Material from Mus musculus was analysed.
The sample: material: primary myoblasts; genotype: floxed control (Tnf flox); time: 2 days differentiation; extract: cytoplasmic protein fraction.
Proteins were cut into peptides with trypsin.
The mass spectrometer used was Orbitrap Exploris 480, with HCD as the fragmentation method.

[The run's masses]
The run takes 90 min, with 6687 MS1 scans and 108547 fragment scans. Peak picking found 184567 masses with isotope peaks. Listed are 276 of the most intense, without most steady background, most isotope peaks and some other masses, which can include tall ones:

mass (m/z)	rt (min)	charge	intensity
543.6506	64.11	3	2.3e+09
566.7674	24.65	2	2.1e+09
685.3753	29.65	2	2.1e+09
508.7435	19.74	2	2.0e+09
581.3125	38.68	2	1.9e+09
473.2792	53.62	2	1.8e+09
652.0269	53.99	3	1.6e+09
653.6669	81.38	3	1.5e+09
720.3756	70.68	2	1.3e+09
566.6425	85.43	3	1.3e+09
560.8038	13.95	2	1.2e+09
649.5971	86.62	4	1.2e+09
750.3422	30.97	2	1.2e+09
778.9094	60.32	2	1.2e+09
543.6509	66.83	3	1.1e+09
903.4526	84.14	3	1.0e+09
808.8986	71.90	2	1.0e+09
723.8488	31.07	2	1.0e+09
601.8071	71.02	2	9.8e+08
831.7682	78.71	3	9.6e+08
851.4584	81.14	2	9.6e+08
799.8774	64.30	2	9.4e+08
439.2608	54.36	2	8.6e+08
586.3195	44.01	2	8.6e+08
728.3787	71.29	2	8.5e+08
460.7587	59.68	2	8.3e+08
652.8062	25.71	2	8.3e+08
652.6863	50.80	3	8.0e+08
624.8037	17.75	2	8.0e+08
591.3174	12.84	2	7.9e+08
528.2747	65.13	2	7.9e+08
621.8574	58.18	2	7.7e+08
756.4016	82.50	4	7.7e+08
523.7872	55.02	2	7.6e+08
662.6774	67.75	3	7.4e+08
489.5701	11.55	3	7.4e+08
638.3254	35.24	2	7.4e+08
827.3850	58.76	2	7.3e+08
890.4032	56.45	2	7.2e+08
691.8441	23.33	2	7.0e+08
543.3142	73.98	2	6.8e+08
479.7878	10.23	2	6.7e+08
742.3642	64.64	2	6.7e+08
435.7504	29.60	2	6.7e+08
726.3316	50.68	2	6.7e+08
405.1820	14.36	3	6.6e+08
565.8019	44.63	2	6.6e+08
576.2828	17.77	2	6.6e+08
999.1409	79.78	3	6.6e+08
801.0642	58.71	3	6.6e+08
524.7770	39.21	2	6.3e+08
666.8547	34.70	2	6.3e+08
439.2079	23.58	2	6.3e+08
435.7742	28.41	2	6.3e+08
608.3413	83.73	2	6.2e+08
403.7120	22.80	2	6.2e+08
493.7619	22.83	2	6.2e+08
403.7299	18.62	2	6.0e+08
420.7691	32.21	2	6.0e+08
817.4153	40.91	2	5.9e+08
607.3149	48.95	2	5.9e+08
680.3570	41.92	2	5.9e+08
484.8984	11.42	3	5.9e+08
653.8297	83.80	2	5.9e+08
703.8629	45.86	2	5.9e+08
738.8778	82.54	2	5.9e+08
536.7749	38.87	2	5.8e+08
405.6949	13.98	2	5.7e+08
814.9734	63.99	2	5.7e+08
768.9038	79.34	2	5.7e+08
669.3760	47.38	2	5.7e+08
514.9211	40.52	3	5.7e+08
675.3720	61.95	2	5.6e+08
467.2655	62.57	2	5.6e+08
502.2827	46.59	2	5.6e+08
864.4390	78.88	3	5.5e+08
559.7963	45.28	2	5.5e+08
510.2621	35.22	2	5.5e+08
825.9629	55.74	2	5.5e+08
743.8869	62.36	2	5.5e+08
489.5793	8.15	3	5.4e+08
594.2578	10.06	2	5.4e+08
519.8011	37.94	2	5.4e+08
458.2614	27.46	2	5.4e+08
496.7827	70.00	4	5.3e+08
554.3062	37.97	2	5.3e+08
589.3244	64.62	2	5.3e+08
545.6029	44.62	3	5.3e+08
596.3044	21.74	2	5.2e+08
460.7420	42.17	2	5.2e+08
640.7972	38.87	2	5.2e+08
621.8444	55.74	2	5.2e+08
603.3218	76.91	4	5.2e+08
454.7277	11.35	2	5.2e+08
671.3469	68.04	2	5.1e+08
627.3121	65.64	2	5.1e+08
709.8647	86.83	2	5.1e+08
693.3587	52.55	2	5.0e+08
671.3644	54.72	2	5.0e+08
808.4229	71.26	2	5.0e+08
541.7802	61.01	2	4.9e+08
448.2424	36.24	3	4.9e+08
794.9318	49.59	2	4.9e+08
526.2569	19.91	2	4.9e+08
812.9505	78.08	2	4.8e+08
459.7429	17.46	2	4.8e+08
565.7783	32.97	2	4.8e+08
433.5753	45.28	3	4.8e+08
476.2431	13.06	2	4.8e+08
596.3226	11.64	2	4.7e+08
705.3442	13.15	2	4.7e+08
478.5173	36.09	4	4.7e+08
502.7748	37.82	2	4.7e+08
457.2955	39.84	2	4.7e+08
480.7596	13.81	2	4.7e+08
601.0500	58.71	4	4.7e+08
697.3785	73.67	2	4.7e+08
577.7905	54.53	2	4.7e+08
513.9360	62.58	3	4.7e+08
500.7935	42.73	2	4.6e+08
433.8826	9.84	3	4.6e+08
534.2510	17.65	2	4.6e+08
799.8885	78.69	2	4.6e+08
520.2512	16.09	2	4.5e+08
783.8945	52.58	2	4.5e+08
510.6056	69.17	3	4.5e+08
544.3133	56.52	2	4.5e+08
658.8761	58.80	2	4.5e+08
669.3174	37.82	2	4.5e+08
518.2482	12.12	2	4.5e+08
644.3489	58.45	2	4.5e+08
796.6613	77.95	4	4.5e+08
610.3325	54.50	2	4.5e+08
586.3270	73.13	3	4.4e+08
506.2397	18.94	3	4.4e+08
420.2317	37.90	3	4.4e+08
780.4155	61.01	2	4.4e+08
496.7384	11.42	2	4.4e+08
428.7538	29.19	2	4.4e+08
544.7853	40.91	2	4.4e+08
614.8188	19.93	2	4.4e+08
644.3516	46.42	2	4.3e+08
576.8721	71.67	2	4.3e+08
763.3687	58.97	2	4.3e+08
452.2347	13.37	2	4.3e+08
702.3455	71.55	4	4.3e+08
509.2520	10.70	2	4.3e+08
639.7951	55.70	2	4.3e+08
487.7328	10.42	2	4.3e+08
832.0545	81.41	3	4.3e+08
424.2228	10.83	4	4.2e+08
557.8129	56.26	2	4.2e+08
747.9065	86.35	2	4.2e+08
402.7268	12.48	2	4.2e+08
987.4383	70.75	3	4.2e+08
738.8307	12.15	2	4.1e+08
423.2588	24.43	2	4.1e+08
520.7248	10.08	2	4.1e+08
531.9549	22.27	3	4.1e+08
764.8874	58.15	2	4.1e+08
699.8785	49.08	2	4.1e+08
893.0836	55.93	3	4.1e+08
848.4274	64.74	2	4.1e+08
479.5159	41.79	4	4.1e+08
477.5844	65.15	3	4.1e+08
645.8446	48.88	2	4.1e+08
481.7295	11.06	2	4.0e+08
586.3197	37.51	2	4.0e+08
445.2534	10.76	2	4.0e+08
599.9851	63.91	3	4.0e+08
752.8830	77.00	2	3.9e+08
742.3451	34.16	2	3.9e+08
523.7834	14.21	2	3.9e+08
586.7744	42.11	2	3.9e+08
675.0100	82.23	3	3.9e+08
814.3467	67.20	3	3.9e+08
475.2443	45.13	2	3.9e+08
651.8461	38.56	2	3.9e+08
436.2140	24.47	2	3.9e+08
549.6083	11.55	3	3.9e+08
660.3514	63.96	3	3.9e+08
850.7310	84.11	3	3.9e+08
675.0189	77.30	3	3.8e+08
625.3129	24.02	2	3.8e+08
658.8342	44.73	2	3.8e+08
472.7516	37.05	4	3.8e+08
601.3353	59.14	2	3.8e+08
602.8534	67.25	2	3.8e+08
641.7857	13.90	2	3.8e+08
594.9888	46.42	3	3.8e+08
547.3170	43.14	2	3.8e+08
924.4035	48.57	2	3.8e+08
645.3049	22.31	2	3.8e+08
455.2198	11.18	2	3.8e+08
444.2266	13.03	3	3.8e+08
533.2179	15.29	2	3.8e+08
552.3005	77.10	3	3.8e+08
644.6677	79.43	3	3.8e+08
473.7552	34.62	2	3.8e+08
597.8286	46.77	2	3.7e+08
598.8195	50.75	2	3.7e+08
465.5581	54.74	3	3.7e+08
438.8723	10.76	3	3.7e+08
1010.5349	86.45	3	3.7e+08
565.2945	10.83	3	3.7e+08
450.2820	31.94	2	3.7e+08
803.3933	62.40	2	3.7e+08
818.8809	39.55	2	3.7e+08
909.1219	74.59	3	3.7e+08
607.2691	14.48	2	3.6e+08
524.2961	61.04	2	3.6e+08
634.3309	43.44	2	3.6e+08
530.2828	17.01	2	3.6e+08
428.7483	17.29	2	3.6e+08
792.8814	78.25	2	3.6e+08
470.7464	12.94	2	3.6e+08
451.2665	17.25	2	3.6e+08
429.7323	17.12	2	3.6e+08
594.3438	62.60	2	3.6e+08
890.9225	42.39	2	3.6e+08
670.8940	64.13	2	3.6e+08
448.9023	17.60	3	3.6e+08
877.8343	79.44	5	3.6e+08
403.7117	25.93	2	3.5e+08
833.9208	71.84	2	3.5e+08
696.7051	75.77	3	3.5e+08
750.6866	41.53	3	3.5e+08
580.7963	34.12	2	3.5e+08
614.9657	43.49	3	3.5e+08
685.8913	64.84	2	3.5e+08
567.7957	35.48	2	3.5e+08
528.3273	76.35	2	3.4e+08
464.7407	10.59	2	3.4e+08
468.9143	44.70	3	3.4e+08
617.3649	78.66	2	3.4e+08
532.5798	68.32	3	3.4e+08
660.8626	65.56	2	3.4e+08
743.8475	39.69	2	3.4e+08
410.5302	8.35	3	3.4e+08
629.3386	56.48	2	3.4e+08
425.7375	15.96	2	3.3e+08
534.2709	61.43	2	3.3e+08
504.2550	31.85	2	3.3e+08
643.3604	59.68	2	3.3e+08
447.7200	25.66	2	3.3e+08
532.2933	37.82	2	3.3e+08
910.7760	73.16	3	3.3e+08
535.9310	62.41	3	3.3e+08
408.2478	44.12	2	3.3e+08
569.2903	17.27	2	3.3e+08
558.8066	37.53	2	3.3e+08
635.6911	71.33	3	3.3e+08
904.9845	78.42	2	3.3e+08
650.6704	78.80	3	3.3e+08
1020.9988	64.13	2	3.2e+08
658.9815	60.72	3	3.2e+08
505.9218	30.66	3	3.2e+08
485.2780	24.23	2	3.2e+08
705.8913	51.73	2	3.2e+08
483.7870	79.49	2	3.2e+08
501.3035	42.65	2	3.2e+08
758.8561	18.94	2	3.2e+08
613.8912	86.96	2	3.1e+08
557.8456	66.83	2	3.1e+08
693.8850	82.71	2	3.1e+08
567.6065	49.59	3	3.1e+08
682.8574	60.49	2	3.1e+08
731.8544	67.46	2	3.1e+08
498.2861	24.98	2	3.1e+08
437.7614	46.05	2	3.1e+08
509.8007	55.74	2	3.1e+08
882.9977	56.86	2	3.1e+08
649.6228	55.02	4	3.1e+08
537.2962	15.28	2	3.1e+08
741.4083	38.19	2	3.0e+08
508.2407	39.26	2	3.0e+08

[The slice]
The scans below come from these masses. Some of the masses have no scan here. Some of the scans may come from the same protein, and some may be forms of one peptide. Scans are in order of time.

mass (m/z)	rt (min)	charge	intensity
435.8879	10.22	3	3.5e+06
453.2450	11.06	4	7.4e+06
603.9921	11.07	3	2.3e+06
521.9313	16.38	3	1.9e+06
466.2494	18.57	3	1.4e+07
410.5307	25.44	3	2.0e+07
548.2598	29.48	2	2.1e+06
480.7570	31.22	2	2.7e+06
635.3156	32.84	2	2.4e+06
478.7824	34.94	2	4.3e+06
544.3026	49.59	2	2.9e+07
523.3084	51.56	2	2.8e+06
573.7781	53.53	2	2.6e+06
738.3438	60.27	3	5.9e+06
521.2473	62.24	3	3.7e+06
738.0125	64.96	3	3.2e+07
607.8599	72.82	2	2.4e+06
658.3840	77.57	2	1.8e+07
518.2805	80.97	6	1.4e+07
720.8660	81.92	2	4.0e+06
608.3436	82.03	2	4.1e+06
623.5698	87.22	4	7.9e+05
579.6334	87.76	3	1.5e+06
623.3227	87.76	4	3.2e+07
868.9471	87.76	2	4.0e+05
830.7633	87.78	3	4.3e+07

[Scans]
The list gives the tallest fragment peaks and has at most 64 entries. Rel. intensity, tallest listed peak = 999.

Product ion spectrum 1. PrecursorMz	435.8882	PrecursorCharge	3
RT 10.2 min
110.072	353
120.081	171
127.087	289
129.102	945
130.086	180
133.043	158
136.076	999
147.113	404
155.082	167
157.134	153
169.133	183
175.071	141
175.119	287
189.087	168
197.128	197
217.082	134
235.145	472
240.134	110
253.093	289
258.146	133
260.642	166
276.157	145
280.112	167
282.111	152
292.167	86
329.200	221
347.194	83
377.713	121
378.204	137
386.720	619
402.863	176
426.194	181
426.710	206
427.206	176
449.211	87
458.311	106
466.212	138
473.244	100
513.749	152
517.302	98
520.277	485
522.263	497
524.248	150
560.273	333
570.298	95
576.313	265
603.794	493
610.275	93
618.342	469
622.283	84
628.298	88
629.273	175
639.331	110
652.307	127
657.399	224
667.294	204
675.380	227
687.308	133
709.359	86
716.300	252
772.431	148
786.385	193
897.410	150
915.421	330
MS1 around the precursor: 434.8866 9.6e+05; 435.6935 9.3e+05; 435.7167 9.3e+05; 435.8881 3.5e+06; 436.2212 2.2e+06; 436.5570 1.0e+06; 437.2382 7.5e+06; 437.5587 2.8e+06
Best match: VYKEEHPFEK, firm
Peak identities:
* 110.072 = Imm-H
* 120.081 = Imm-F
* 129.102 = y1-18
* 130.086 = y1-17
* 136.076 = Imm-Y
* 147.113 = y1
* 235.145 = a2
* 258.146 = y2-18
* 260.642 = b4^2
* 276.157 = y2
* 402.863 = y9^3
* 449.211 = y7-18^2
* 513.749 = y8-17^2
* 520.277 = b4
* 522.263 = y8^2
* 524.248 = internal KEEH
* 603.794 = y9^2
* 639.331 = y5-18
* 786.385 = b6
* 897.410 = y7-18
* 915.421 = y7

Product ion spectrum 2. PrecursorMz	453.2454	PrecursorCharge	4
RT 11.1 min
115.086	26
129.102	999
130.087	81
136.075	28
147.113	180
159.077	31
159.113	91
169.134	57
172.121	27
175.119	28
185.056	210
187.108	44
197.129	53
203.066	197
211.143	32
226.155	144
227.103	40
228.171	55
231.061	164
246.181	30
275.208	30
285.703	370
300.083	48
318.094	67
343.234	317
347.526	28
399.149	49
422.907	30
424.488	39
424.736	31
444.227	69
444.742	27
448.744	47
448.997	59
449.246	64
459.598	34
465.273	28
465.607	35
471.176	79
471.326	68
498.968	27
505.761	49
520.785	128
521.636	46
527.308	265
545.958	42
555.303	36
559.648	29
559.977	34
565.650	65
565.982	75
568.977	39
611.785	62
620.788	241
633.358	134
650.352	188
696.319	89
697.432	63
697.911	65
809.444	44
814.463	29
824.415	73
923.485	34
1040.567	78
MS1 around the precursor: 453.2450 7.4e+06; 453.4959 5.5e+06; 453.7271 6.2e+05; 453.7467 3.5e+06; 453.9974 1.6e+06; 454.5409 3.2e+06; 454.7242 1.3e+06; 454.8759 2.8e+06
Best match: DDSVKPKPEEDVKPVK, firm
Peak identities:
* 129.102 = y1-18
* 130.087 = y1-17
* 147.113 = y1
* 159.113 = internal SV-28
* 169.134 = internal PV-28
* 172.121 = y3^2
* 187.108 = internal SV
* 197.129 = internal PV
* 203.066 = a2
* 226.155 = internal KP
* 227.103 = internal PE
* 228.171 = y2-18
* 231.061 = b2
* 246.181 = y2
* 285.703 = y5^2
* 300.083 = b3-18
* 318.094 = b3
* 343.234 = y3
* 347.526 = y9^3
* 399.149 = b4-18
* 424.488 = y15^4
* 424.736 = y15^4+i
* 448.744 = precursor-18^4
* 448.997 = precursor-18^4+i
* 449.246 = precursor-18^4+2i
* 465.273 = y12^3
* 465.607 = y12^3+i
* 471.176 = internal PEED
* 471.326 = y4
* 520.785 = y9^2
* 527.308 = y14^3
* 565.650 = y15^3
* 565.982 = y15^3+i
* 611.785 = b11-18^2
* 620.788 = b11^2
* 633.358 = y11^2
* 696.319 = internal PKPEED
* 814.463 = y7
* 1040.567 = y9

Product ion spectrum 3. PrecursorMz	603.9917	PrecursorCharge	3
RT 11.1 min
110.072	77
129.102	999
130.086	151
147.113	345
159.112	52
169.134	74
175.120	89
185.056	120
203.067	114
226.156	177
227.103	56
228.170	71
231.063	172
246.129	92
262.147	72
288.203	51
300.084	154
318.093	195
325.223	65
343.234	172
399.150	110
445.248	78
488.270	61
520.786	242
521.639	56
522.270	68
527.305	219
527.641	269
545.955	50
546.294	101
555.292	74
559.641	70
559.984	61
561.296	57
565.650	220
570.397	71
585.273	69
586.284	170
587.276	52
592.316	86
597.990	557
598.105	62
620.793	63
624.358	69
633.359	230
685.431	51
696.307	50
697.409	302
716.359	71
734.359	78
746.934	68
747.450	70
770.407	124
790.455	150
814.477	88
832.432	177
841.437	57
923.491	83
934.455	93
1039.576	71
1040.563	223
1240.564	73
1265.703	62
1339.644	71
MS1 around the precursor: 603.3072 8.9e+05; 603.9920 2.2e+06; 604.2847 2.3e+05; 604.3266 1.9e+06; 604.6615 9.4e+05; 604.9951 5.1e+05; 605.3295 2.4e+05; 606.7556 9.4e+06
The same neutral mass as scan 2, in a different charge state and at about the same time. Recurring here: scan 2's y1, y3, y7, y9, y9^2, y11^2, y14^3 and y15^3.
Best match: DDSVKPKPEEDVKPVK, firm
Peak identities:
* 129.102 = y1-18
* 130.086 = y1-17
* 147.113 = y1
* 203.067 = a2
* 226.156 = internal KP
* 227.103 = internal PE
* 228.170 = y2-18
* 231.063 = b2
* 300.084 = b3-18
* 318.093 = b3
* 325.223 = y3-18
* 343.234 = y3
* 399.150 = b4-18
* 520.786 = y9^2
* 527.305 = y14^3
* 527.641 = y14^3+i
* 565.650 = y15^3
* 570.397 = y5
* 597.990 = precursor-18^3
* 620.793 = b11^2
* 624.358 = y11-18^2
* 633.359 = y11^2
* 685.431 = y6
* 697.409 = y12^2
* 734.359 = b13^2
* 746.934 = y13^2
* 770.407 = b7
* 790.455 = y14^2
* 814.477 = y7
* 832.432 = b15^2
* 1040.563 = y9
* 1240.564 = b11
* 1265.703 = y11
* 1339.644 = b12

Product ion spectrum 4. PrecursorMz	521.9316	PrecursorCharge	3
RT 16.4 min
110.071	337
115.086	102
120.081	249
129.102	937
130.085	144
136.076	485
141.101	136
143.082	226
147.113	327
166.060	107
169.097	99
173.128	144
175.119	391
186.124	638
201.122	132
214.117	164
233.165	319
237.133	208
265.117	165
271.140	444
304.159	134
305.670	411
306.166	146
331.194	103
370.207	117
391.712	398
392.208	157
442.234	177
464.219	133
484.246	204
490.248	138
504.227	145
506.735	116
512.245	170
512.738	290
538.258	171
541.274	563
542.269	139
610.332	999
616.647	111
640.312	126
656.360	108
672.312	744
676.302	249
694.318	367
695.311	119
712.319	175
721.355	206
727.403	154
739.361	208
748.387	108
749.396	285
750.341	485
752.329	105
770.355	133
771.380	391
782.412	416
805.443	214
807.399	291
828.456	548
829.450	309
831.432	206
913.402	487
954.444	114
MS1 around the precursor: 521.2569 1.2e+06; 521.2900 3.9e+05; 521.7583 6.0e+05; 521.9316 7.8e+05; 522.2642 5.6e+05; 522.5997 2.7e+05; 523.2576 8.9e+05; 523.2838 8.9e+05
Best match: ADHTLSSLEPAHSAK, good
Peak identities:
* 110.071 = Imm-H
* 129.102 = y1-18
* 130.085 = y1-17
* 147.113 = y1
* 201.122 = y2-17
* 305.670 = y6^2
* 442.234 = y4
* 464.219 = internal PAHSA
* 538.258 = b5
* 610.332 = y6
* 694.318 = b7-18
* 712.319 = b7
* 721.355 = y7-18
* 739.361 = y7
* 807.399 = b8-18
* 954.444 = b9

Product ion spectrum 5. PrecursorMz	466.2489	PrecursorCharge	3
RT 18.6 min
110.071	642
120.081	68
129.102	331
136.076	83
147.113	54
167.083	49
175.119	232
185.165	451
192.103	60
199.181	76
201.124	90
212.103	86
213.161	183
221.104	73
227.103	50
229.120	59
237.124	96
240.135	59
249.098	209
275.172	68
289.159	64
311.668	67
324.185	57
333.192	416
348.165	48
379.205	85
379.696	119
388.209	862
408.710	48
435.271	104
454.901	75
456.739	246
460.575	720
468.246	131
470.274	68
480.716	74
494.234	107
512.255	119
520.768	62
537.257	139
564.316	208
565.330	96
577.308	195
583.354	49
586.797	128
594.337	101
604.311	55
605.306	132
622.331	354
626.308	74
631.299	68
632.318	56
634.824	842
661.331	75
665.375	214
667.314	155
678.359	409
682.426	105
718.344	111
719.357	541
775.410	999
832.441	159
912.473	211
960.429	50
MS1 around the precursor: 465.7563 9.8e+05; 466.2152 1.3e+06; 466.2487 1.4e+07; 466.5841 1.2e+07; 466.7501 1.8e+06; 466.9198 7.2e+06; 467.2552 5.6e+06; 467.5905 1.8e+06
Best match: KDLQHPNEFIR, firm
Peak identities:
* 110.071 = Imm-H
* 120.081 = Imm-F
* 175.119 = y1
* 201.124 = internal DL-28
* 212.103 = internal PN
* 227.103 = b2-17
* 229.120 = internal DL
* 311.668 = b5^2
* 379.205 = y6-18^2
* 379.696 = y6-17^2
* 388.209 = y6^2
* 435.271 = y3
* 456.739 = y7^2
* 460.575 = precursor-17^3
* 468.246 = b4-17
* 494.234 = internal DLQH
* 512.255 = y8-17^2
* 520.768 = y8^2
* 564.316 = y4
* 577.308 = y9^2
* 594.337 = a5
* 605.306 = b5-17
* 622.331 = b5
* 626.308 = y10-17^2
* 634.824 = y10^2
* 661.331 = y5-17
* 678.359 = y5
* 775.410 = y6
* 912.473 = y7

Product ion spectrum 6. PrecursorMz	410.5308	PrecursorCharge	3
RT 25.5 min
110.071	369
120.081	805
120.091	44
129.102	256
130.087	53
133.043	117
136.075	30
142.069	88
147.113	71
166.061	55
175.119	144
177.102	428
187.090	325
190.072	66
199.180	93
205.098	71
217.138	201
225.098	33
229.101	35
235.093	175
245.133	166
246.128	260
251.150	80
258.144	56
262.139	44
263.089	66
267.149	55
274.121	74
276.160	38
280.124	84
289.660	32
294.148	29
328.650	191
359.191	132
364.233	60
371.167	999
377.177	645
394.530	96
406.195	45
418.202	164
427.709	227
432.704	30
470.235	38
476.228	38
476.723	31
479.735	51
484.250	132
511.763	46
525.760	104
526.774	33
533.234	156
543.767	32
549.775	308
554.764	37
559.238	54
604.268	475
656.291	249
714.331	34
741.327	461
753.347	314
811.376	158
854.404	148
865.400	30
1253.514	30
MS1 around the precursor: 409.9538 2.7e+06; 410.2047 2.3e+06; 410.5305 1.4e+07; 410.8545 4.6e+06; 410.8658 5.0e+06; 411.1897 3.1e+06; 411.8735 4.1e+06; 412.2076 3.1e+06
Best match: MMLIHADQDR, firm
Peak identities:
* 110.071 = Imm-H
* 175.119 = y1
* 235.093 = a2
* 263.089 = b2
* 364.233 = internal LIH
* 371.167 = y6^2
* 418.202 = y3
* 427.709 = y7^2
* 484.250 = y8^2
* 533.234 = y4
* 549.775 = y9^2
* 604.268 = y5
* 741.327 = y6
* 854.404 = y7

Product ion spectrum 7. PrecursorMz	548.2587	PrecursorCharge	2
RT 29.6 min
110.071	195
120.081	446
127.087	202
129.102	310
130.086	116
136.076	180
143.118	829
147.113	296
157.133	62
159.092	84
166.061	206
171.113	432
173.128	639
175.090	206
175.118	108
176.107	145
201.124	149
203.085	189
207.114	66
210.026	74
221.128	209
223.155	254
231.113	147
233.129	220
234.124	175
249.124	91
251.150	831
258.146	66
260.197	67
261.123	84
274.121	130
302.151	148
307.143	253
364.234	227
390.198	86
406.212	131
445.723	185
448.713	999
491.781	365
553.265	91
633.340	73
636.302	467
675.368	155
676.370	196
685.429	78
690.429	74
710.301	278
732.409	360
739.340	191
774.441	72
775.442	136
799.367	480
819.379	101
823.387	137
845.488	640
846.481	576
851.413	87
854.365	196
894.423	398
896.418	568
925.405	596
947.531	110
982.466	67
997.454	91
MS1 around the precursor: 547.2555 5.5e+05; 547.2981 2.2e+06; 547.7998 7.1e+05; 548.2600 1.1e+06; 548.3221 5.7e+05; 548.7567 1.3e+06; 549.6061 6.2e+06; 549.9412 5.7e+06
Best match: AVADWYNEK, firm
Peak identities:
* 129.102 = y1-18
* 130.086 = y1-17
* 136.076 = Imm-Y
* 143.118 = a2
* 147.113 = y1
* 159.092 = Imm-W
* 171.113 = b2
* 258.146 = y2-18
* 390.198 = y3
* 553.265 = y4
* 739.340 = y5
* 854.365 = y6
* 925.405 = y7
Apparently also in the isolation window: LHIVQVVC[Carbamidomethyl]K (2+, m/z 548.32): b2 251.150, y2 307.143, b3 364.234, y3 406.212, y5 633.340, b6 690.429, y6 732.409, y7 845.488

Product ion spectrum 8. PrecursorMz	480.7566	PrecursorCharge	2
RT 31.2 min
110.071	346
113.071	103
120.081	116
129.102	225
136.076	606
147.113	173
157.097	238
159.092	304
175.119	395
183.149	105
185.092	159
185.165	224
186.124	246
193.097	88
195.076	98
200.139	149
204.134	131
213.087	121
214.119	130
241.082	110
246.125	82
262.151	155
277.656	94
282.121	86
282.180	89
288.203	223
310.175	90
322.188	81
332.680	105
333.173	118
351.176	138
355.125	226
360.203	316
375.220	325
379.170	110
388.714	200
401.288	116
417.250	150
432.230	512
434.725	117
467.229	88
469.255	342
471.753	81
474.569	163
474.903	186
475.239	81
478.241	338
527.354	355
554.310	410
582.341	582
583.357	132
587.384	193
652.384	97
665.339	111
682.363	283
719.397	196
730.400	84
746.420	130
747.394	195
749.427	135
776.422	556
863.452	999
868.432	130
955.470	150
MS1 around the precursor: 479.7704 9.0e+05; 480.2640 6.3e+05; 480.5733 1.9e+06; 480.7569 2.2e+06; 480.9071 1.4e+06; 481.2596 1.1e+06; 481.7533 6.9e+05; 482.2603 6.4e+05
Best match: PSGHLFFR, firm
Peak identities:
* 110.071 = Imm-H
* 120.081 = Imm-F
* 157.097 = a2
* 175.119 = y1
* 185.092 = b2
* 214.119 = a3
* 282.121 = internal SGH
* 322.188 = y2
* 351.176 = a4
* 360.203 = y5^2
* 379.170 = b4
* 388.714 = y6^2
* 432.230 = y7^2
* 469.255 = y3
* 471.753 = precursor-18^2
* 582.341 = y4
* 719.397 = y5
* 776.422 = y6
* 863.452 = y7

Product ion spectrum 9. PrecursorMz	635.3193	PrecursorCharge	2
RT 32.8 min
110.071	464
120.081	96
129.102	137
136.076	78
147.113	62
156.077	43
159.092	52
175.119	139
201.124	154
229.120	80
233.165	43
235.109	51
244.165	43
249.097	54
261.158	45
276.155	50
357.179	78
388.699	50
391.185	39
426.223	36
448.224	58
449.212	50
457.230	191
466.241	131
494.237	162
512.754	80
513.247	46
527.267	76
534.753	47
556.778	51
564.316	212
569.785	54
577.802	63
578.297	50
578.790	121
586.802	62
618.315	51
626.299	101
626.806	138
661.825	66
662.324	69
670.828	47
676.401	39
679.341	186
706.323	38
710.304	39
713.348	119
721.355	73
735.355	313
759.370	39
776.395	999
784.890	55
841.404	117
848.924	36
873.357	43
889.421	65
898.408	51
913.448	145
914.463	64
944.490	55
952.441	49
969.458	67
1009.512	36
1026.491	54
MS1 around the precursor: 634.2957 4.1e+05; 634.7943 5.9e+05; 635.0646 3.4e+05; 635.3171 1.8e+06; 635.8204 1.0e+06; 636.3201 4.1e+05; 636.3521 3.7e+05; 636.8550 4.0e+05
Best match: DLQHPN[Deamidated]EFIR, good
Peak identities:
* 110.071 = Imm-H
* 120.081 = Imm-F
* 175.119 = y1
* 201.124 = a2
* 229.120 = b2
* 233.165 = internal FI-28
* 261.158 = internal FI
* 357.179 = b3
* 388.699 = y6^2
* 448.224 = y7-18^2
* 457.230 = y7^2
* 466.241 = a4
* 494.237 = b4
* 564.316 = y4
* 577.802 = y9^2
* 626.806 = precursor-17^2
* 662.324 = y5-17
* 679.341 = y5
* 706.323 = b6
* 759.370 = y6-17
* 776.395 = y6
* 913.448 = y7

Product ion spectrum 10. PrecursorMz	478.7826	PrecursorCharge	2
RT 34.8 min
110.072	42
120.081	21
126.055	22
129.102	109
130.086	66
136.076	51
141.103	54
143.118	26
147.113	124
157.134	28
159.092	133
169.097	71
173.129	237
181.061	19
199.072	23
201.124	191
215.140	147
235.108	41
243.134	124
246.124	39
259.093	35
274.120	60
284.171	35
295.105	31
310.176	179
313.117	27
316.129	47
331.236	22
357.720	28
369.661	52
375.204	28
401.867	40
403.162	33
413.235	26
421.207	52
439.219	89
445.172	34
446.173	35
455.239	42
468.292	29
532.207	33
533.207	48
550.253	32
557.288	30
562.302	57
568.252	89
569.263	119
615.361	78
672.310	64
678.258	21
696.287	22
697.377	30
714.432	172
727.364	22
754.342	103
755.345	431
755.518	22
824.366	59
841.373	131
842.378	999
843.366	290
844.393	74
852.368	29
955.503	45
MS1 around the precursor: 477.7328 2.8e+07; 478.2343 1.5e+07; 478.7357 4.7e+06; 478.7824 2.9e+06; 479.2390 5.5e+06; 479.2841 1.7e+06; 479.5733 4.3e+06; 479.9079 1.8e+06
Best match: LEVFHAIK, firm
Peak identities:
* 110.072 = Imm-H
* 120.081 = Imm-F
* 129.102 = y1-18
* 130.086 = y1-17
* 147.113 = y1
* 215.140 = a2
* 243.134 = b2
* 331.236 = y3
* 357.720 = y6^2
* 413.235 = y7-18^2
* 468.292 = y4
* 615.361 = y5
* 697.377 = b6
* 714.432 = y6

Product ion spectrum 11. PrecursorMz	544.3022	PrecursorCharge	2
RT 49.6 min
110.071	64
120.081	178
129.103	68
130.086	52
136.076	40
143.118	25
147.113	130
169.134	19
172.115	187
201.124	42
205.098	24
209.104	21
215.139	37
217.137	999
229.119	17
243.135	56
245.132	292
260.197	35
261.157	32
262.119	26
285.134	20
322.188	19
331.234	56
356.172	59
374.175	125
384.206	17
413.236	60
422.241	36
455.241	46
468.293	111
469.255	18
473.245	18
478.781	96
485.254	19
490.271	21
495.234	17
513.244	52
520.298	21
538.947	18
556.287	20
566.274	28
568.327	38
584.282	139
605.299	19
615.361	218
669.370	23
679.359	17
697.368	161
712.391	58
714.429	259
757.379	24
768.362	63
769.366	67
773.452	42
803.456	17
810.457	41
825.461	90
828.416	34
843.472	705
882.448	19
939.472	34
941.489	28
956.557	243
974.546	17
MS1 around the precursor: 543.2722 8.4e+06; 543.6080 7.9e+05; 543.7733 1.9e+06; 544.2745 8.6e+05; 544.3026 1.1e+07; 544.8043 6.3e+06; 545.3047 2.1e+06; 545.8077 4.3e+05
Relative to scan 10, this peptide measures about 131.04 Da heavier. Recurring here: scan 10's y1, y3, y4, y5 and y6. Moved by the same mass: scan 10's b2 to 374.175 (b3 here).
Best match: MLEVFHAIK, firm
Peak identities:
* 110.071 = Imm-H
* 120.081 = Imm-F
* 129.103 = y1-18
* 130.086 = y1-17
* 147.113 = y1
* 201.124 = internal EV-28
* 209.104 = internal HA
* 215.139 = internal LE-28
* 217.137 = a2
* 229.119 = internal EV
* 243.135 = internal LE
* 245.132 = b2
* 260.197 = y2
* 285.134 = internal FH
* 322.188 = internal HAI
* 331.234 = y3
* 356.172 = internal FHA
* 374.175 = b3
* 384.206 = internal VFH
* 413.236 = y7-18^2
* 422.241 = y7^2
* 455.241 = internal VFHA
* 468.293 = y4
* 469.255 = internal FHAI
* 473.245 = b4
* 478.781 = y8^2
* 513.244 = internal EVFH
* 615.361 = y5
* 714.429 = y6
* 825.461 = y7-18
* 843.472 = y7
* 941.489 = b8
* 956.557 = y8

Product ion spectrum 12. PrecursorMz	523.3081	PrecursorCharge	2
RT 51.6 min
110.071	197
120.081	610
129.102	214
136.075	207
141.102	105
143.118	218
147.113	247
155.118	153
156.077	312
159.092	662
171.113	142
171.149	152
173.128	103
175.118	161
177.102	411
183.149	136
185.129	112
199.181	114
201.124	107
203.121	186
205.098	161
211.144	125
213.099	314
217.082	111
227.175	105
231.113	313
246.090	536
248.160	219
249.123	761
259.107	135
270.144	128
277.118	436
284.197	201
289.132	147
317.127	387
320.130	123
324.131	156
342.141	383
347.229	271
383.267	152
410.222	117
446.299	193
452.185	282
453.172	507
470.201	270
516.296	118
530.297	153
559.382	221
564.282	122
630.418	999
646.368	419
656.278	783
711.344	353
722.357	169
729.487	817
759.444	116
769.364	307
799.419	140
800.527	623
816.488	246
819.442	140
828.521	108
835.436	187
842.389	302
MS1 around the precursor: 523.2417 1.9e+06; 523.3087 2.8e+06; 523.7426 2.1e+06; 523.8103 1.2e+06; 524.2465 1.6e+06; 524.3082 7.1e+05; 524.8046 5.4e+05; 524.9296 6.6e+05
Best match: GGMAVALVVTK, firm
Peak identities:
* 129.102 = y1-18
* 147.113 = y1
* 246.090 = b3
* 248.160 = y2
* 284.197 = internal VAL
* 289.132 = a4
* 317.127 = b4
* 347.229 = y3
* 383.267 = internal VALV
* 446.299 = y4
* 559.382 = y5
* 630.418 = y6
* 729.487 = y7
* 800.527 = y8

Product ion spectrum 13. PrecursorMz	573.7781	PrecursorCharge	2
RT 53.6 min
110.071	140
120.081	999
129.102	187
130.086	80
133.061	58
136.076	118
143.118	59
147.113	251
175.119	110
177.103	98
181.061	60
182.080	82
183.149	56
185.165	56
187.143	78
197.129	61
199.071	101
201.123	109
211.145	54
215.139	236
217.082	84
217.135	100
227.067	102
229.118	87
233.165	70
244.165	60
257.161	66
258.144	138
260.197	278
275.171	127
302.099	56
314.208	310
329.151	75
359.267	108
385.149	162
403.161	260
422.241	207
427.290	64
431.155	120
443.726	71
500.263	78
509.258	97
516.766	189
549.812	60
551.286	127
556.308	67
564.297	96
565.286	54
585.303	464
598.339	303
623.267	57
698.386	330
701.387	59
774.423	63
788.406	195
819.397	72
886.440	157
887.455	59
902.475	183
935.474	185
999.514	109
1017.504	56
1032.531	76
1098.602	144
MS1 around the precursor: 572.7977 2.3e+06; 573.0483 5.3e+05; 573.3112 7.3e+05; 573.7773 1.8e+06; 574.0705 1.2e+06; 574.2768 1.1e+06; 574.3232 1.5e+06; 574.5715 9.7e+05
Best match: EN[Deamidated]GFIYFQK, firm
Peak identities:
* 120.081 = Imm-F
* 129.102 = y1-18
* 130.086 = y1-17
* 136.076 = Imm-Y
* 147.113 = y1
* 217.082 = a2
* 227.067 = b2-18
* 257.161 = y2-18
* 258.144 = y2-17
* 275.171 = y2
* 302.099 = b3
* 422.241 = y3
* 431.155 = b4-18
* 509.258 = y8^2
* 585.303 = y4
* 698.386 = y5
* 902.475 = y7
* 1017.504 = y8

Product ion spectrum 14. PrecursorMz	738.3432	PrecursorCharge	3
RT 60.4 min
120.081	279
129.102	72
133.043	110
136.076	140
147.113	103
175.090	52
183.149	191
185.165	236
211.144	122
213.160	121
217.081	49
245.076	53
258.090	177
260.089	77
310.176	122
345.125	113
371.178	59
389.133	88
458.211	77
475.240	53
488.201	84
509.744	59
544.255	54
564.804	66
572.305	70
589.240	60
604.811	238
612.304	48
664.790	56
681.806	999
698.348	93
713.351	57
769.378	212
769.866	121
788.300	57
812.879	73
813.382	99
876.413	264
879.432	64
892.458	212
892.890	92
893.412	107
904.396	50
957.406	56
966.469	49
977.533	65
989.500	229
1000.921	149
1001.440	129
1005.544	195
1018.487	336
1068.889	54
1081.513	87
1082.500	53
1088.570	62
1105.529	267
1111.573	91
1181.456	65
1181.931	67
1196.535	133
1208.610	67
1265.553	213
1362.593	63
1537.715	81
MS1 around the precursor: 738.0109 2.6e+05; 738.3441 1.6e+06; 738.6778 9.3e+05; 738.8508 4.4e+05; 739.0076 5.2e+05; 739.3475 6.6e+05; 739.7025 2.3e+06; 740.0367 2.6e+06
Best match: VLSEC[Carbamidomethyl]SPLMN[Deamidated]DIFNKEC[Carbamidomethyl]R, fair; else VLSEC[Carbamidomethyl]SPLMNDIFN[Deamidated]KEC[Carbamidomethyl]R, speculative
Peak identities, assuming the first:
* 120.081 = Imm-F
* 133.043 = Imm-C(cam)
* 185.165 = a2
* 213.160 = b2
* 475.240 = y7-17^2
* 812.879 = y13^2
* 813.382 = y13^2+i
* 892.890 = y14^2
* 957.406 = y15^2
* 966.469 = y7
* 1000.921 = y16^2
* 1081.513 = y8
* 1196.535 = y9
* 1537.715 = y12

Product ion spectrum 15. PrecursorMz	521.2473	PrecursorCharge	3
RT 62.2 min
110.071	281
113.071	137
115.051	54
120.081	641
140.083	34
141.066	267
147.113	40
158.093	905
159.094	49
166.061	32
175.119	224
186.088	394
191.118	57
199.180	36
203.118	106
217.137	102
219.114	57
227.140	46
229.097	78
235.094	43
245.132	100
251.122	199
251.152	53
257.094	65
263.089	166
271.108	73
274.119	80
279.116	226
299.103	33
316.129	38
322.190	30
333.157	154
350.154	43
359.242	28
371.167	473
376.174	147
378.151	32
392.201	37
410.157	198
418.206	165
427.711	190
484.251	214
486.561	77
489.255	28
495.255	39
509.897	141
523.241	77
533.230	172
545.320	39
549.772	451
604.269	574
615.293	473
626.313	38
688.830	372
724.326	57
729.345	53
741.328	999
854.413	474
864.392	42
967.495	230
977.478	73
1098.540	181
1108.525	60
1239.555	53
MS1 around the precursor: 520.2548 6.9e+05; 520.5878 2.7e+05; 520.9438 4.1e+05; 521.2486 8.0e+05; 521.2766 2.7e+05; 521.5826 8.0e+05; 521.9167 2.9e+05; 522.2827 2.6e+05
Relative to scan 6, this peptide measures about 332.15 Da heavier. The peaks in common include that scan's y4, y5, y6, y6^2, y7, y7^2, y8^2 and y9^2.
Best match: NAFMMLIHADQDR, firm
Peak identities:
* 110.071 = Imm-H
* 120.081 = Imm-F
* 158.093 = a2
* 159.094 = a2+i
* 175.119 = y1
* 186.088 = b2
* 191.118 = internal AF-28
* 217.137 = internal ML-28
* 219.114 = internal AF
* 235.094 = internal MM-28
* 245.132 = internal ML
* 251.122 = internal FM-28
* 251.152 = internal IH
* 263.089 = internal MM
* 279.116 = internal FM
* 316.129 = b3-17
* 322.190 = internal IHA
* 333.157 = b3
* 350.154 = internal AFM
* 371.167 = y6^2
* 376.174 = internal MML
* 410.157 = internal FMM
* 418.206 = y3
* 427.711 = y7^2
* 484.251 = y8^2
* 489.255 = internal MMLI
* 523.241 = internal FMML
* 533.230 = y4
* 549.772 = y9^2
* 604.269 = y5
* 615.293 = y10^2
* 688.830 = y11^2
* 741.328 = y6
* 854.413 = y7
* 967.495 = y8
* 1098.540 = y9

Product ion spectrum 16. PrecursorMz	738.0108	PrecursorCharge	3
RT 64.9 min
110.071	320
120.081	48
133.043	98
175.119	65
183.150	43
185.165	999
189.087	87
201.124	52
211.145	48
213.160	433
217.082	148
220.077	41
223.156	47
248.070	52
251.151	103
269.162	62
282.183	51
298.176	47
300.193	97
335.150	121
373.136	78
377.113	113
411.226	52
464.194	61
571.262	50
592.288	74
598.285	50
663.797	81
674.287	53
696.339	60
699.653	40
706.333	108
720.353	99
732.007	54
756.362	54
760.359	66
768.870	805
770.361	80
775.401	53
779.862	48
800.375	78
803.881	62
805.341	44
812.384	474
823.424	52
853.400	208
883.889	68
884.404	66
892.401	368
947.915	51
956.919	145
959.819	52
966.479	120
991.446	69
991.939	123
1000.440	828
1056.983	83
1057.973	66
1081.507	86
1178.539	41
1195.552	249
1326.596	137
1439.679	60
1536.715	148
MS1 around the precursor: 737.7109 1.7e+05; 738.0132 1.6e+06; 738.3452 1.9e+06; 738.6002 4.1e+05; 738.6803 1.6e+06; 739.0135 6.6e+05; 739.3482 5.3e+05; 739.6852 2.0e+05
Best match: VLSEC[Carbamidomethyl]SPLMNDIFNKEC[Carbamidomethyl]R, firm
Peak identities:
* 120.081 = Imm-F
* 133.043 = Imm-C(cam)
* 175.119 = y1
* 183.150 = internal PL-28
* 185.165 = a2
* 189.087 = internal SE-28
* 201.124 = internal LS
* 211.145 = internal PL
* 213.160 = b2
* 217.082 = internal SE
* 220.077 = internal C[Carbamidomethyl]S-28
* 248.070 = internal C[Carbamidomethyl]S
* 282.183 = b3-18
* 298.176 = internal SPL
* 300.193 = b3
* 335.150 = y2
* 377.113 = internal SEC[Carbamidomethyl]
* 411.226 = b4-18
* 464.194 = y3
* 571.262 = b5-18
* 592.288 = y4
* 598.285 = y9^2
* 663.797 = y10^2
* 706.333 = y5
* 732.007 = precursor-18^3
* 760.359 = y12-17^2
* 768.870 = y12^2
* 803.881 = y13-17^2
* 812.384 = y13^2
* 853.400 = y6
* 883.889 = y14-17^2
* 892.401 = y14^2
* 947.915 = y15-18^2
* 956.919 = y15^2
* 966.479 = y7
* 1000.440 = y16^2
* 1056.983 = y17^2
* 1081.507 = y8
* 1178.539 = y9-17
* 1195.552 = y9
* 1326.596 = y10
* 1439.679 = y11
* 1536.715 = y12

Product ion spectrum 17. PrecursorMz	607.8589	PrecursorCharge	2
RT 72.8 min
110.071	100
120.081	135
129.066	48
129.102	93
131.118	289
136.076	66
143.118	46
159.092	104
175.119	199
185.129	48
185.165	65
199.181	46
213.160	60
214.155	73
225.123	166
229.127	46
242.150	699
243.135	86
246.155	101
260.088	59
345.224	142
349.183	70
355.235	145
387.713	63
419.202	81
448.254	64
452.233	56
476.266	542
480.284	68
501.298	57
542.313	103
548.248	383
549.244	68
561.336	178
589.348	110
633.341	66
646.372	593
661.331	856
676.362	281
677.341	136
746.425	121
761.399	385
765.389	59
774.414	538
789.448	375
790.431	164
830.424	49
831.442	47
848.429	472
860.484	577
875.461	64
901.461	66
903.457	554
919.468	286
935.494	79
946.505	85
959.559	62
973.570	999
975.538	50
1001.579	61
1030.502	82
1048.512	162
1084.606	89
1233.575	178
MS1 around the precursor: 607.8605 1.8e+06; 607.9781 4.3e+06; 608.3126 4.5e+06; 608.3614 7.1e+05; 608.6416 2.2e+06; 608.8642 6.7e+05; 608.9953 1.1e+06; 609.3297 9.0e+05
Best match: LQLALDLVSSR, firm
Peak identities:
* 175.119 = y1
* 214.155 = a2
* 225.123 = b2-17
* 242.150 = b2
* 349.183 = y3
* 355.235 = b3
* 448.254 = y4
* 542.313 = y10-18^2
* 561.336 = y5
* 676.362 = y6
* 789.448 = y7
* 860.484 = y8
* 973.570 = y9
* 1084.606 = y10-17

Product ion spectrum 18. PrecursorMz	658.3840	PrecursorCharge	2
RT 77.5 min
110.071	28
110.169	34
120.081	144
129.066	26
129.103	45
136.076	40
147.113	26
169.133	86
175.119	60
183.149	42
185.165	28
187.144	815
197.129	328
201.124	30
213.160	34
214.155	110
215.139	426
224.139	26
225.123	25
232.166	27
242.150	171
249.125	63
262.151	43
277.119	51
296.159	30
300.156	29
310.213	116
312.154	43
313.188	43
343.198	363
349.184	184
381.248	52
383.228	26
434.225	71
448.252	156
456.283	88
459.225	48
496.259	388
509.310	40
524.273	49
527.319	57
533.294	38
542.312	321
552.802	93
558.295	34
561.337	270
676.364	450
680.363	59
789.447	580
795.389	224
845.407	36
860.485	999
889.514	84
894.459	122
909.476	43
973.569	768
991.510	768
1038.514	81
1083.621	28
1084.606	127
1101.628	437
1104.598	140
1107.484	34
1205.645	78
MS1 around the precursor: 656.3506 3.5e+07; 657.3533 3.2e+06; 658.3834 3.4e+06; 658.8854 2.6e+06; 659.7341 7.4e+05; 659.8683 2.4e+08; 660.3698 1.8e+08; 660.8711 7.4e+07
Compared with scan 17, this peptide measures about 101.05 Da heavier. The peaks in common include that scan's y1, y3, y4, y5, y6, y7, y8 and y9. Shifted by that mass: scan 17's b2 to 343.198 (b3 here), b3 to 456.283 (b4 here).
Best match: TLQLALDLVSSR, firm
Peak identities:
* 175.119 = y1
* 185.165 = internal LV-28
* 187.144 = a2
* 197.129 = b2-18
* 213.160 = internal LV
* 214.155 = internal LQ-28
* 215.139 = b2
* 242.150 = internal LQ
* 262.151 = y2
* 300.156 = internal ALD
* 313.188 = internal QLA
* 343.198 = b3
* 349.184 = y3
* 448.252 = y4
* 456.283 = b4
* 509.310 = b5-18
* 527.319 = b5
* 542.312 = y10-18^2
* 561.337 = y5
* 676.364 = y6
* 789.447 = y7
* 860.485 = y8
* 973.569 = y9
* 1083.621 = y10-18
* 1084.606 = y10-17
* 1101.628 = y10

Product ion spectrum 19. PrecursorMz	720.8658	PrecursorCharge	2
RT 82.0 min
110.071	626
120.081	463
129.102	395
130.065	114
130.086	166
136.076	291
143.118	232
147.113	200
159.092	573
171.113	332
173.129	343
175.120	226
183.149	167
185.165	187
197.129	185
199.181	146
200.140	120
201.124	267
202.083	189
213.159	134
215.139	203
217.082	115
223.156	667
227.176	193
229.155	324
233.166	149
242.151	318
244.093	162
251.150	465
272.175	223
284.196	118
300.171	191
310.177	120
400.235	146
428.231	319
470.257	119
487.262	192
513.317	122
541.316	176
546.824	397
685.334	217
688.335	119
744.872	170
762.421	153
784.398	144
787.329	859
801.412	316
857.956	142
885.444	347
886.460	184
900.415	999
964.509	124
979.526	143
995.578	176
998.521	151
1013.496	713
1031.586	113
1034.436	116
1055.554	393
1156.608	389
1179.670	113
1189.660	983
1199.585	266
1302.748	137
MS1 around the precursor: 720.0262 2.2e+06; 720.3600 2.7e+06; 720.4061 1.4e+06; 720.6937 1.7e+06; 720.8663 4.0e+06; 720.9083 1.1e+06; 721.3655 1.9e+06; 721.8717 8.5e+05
Best match: GALWILGEYCSTK, good
Peak identities:
* 129.102 = y1-18
* 130.086 = y1-17
* 136.076 = Imm-Y
* 147.113 = y1
* 159.092 = Imm-W
* 242.151 = b3
* 284.196 = internal ILG
* 400.235 = a4
* 428.231 = b4
* 513.317 = a5
* 541.316 = b5
* 787.329 = y7
* 900.415 = y8
* 1013.496 = y9
* 1199.585 = y10

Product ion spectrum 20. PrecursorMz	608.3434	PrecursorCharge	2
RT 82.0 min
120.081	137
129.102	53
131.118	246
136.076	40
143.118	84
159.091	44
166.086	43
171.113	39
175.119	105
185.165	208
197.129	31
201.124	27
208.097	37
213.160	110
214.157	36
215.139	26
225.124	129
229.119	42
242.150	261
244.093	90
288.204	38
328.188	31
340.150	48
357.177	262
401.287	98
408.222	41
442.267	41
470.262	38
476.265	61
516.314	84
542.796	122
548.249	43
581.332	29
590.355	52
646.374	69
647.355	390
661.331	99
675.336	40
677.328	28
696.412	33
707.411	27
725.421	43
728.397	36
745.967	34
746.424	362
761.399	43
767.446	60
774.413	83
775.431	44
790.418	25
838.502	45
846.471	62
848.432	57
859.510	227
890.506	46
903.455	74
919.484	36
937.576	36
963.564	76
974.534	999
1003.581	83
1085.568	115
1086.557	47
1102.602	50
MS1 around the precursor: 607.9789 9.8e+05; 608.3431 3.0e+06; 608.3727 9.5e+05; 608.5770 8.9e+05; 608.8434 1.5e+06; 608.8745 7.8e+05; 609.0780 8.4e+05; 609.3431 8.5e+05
Best match: LQDLVMDILR, firm
Peak identities:
* 175.119 = y1
* 185.165 = internal LV-28
* 201.124 = internal DL-28
* 213.160 = internal LV
* 214.157 = a2
* 225.124 = b2-17
* 229.119 = internal DL
* 242.150 = b2
* 244.093 = internal QD
* 288.204 = y2
* 328.188 = internal DLV
* 340.150 = b3-17
* 357.177 = b3
* 401.287 = y3
* 442.267 = a4
* 470.262 = b4
* 516.314 = y4
* 542.796 = y9-18^2
* 647.355 = y5
* 746.424 = y6
* 859.510 = y7
* 974.534 = y8
* 1085.568 = y9-17
* 1102.602 = y9

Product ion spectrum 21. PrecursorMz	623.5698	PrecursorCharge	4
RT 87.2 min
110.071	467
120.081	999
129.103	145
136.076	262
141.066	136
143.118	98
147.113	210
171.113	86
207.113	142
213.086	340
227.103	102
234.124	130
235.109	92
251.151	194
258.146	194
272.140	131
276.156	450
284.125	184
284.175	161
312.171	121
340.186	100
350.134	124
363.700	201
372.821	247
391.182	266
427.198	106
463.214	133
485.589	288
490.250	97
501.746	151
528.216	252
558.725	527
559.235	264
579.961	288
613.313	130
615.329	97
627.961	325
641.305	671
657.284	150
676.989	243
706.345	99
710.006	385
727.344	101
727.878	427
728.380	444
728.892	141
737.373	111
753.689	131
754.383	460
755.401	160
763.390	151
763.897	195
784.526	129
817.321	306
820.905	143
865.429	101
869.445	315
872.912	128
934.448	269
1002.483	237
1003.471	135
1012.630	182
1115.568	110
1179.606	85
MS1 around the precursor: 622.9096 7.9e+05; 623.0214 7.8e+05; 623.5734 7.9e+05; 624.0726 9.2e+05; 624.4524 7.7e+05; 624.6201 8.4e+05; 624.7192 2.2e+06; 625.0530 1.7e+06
Best match: NFEHLIPDAPELIHDFLVN[Deamidated]EK, firm
Peak identities:
* 110.071 = Imm-H
* 120.081 = Imm-F
* 129.103 = y1-18
* 147.113 = y1
* 213.086 = internal PD
* 227.103 = internal PE
* 234.124 = a2
* 251.151 = internal HL
* 258.146 = y2-18
* 276.156 = y2
* 284.125 = internal PDA
* 340.186 = internal PEL
* 391.182 = y3
* 485.589 = y12^3
* 490.250 = y4
* 501.746 = y8^2
* 528.216 = b4
* 579.961 = y15^3
* 641.305 = b5
* 727.878 = y12^2
* 728.380 = y12^2+i
* 737.373 = b6-17
* 754.383 = b6
* 763.390 = y13^2
* 763.897 = y13^2+i
* 820.905 = y14^2
* 865.429 = y7
* 869.445 = y15^2
* 1002.483 = y8
* 1115.568 = y9

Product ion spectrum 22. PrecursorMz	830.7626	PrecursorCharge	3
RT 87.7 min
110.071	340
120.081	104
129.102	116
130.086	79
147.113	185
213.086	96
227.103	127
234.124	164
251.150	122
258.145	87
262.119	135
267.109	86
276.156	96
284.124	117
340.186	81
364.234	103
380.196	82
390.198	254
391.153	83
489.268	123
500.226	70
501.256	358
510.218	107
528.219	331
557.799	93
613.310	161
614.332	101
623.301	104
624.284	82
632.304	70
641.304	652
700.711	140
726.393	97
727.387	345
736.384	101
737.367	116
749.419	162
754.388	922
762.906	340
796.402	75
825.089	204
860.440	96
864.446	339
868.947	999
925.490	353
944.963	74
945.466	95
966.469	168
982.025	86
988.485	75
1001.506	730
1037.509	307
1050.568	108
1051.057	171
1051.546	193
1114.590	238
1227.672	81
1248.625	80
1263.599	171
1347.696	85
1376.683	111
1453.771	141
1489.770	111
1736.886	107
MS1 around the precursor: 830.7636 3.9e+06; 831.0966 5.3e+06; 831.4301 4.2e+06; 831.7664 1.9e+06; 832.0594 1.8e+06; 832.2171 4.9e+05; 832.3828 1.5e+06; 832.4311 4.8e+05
Against scan 21, this peptide measures about 0.98 Da lighter. Shared peaks include that scan's b4, b5, b6, y1 and y2. Shifted by that mass, divided by the ion's charge: scan 21's y3 to 390.198, y4 to 489.268, y7 to 864.446, y8 to 1001.506, y8^2 to 501.256.
Best match: NFEHLIPDAPELIHDFLVNEK, firm
Peak identities:
* 110.071 = Imm-H
* 120.081 = Imm-F
* 129.102 = y1-18
* 130.086 = y1-17
* 147.113 = y1
* 213.086 = internal PD
* 227.103 = internal PE
* 234.124 = a2
* 251.150 = internal HL
* 258.145 = y2-18
* 262.119 = b2
* 267.109 = internal EH
* 276.156 = y2
* 284.124 = internal PDA
* 340.186 = internal PEL
* 364.234 = internal HLI
* 380.196 = internal EHL
* 390.198 = y3
* 489.268 = y4
* 500.226 = a4
* 501.256 = y8^2
* 510.218 = internal PDAPE
* 528.219 = b4
* 557.799 = y9^2
* 613.310 = a5
* 623.301 = internal PDAPEL
* 624.284 = b5-17
* 632.304 = b11^2
* 641.304 = b5
* 700.711 = y18^3
* 726.393 = a6
* 727.387 = y12^2
* 736.384 = b6-18
* 737.367 = b6-17
* 749.419 = y6
* 754.388 = b6
* 762.906 = y13^2
* 825.089 = precursor-17^3
* 860.440 = y15-17^2
* 864.446 = y7
* 868.947 = y15^2
* 925.490 = y16^2
* 944.963 = b16^2
* 945.466 = b16^2+i
* 966.469 = b8
* 982.025 = y17^2
* 1001.506 = y8
* 1037.509 = b9
* 1050.568 = y18^2
* 1114.590 = y9
* 1227.672 = y10
* 1263.599 = b11
* 1376.683 = b12
* 1453.771 = y12
* 1489.770 = b13
* 1736.886 = y15

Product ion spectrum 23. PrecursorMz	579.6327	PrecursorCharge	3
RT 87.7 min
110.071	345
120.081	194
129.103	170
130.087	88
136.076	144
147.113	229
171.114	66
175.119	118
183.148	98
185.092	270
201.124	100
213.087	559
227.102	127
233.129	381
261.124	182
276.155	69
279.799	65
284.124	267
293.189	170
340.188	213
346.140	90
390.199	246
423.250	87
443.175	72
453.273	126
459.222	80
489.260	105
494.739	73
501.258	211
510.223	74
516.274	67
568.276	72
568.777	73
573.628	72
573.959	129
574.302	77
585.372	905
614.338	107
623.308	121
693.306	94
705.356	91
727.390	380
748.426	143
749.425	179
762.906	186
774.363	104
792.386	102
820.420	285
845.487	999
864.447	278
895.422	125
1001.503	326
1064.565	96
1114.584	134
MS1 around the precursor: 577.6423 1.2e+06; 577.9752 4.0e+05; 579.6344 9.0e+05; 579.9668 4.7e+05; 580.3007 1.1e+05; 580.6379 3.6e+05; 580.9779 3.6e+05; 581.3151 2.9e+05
Compared with scan 22, the neutral mass is about 753.39 Da lighter. The two peak together, so the shorter may have broken off the longer in the ion source. The peaks in common include scan 22's y4, y6, y7, y8, y8^2, y9, y12^2 and y13^2. Moved by the same mass, divided by the ion's charge: scan 22's b9 to 284.124 (b3 here), b11 to 510.223 (b5 here), b12 to 623.308 (b6 here), b16^2 to 568.276 (b10^2 here).
Best match: PDAPELIHDFLVNEK, firm
Peak identities:
* 110.071 = Imm-H
* 120.081 = Imm-F
* 129.103 = y1-18
* 130.087 = y1-17
* 147.113 = y1
* 185.092 = a2
* 213.087 = b2
* 227.102 = internal PE
* 276.155 = y2
* 284.124 = b3
* 340.188 = internal PEL
* 390.199 = y3
* 453.273 = internal PELI
* 489.260 = y4
* 494.739 = b9^2
* 501.258 = y8^2
* 510.223 = b5
* 568.276 = b10^2
* 568.777 = b10^2+i
* 573.628 = precursor-18^3
* 573.959 = precursor-17^3
* 614.338 = y10^2
* 623.308 = b6
* 705.356 = internal PELIHD
* 727.390 = y12^2
* 749.425 = y6
* 762.906 = y13^2
* 820.420 = y14^2
* 864.447 = y7
* 1001.503 = y8
* 1114.584 = y9

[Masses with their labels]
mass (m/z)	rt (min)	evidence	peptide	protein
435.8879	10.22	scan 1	VYKEEHPFEK	Gabarap
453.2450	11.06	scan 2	DDSVKPKPEEDVKPVK	Brox
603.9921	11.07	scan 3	DDSVKPKPEEDVKPVK	Brox
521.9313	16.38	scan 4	ADHTLSSLEPAHSAK	Brox
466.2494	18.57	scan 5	KDLQHPNEFIR	Copb1
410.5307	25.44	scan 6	MMLIHADQDR	Copb1
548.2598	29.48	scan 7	AVADWYNEK	RO60
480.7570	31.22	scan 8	PSGHLFFR	Brox
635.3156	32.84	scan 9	DLQHPN[Deamidated]EFIR	Copb1
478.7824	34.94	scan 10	LEVFHAIK	Copb1
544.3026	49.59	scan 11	MLEVFHAIK	Copb1
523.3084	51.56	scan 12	GGMAVALVVTK	RO60
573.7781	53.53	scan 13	EN[Deamidated]GFIYFQK	Brox
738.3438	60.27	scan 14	VLSEC[Carbamidomethyl]SPLMN[Deamidated]DIFNKEC[Carbamidomethyl]R (site uncertain)	Copb1
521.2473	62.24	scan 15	NAFMMLIHADQDR	Copb1
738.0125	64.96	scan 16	VLSEC[Carbamidomethyl]SPLMNDIFNKEC[Carbamidomethyl]R	Copb1
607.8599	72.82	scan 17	LQLALDLVSSR	Copb1
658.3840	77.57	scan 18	TLQLALDLVSSR	Copb1
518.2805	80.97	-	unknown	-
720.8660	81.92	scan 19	GALWILGEYCSTK	Copb1
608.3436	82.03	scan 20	LQDLVMDILR	Copb1
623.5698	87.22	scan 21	NFEHLIPDAPELIHDFLVN[Deamidated]EK	Copb1
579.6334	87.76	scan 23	PDAPELIHDFLVNEK	Copb1
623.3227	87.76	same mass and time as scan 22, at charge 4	NFEHLIPDAPELIHDFLVNEK	Copb1
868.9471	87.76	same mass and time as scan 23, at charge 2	PDAPELIHDFLVNEK	Copb1
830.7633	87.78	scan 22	NFEHLIPDAPELIHDFLVNEK	Copb1

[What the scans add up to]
- Scans 2, 3, 4, 8 and 13: 4 peptides of BRO1 domain-containing protein BROX (Brox, Q8K2Q7). These scans cover residues 223-237, 303-310, 326-334 and 381-396 of its 411 residues.
- Scans 5, 6, 9, 10, 11, 14, 15, 16, 17, 18, 19, 20, 21, 22 and 23: 13 peptides of Coatomer subunit beta (Copb1, Q9JIF7). These scans cover residues 107-117, 165-185, 192-204, 318-327, 340-351, 442-450, 457-469 and 619-636 of its 953 residues.
- Scans 7 and 12: 2 peptides of RNA-binding protein Ro60 (RO60, O08848). These scans cover residues 151-170 of its 538 residues.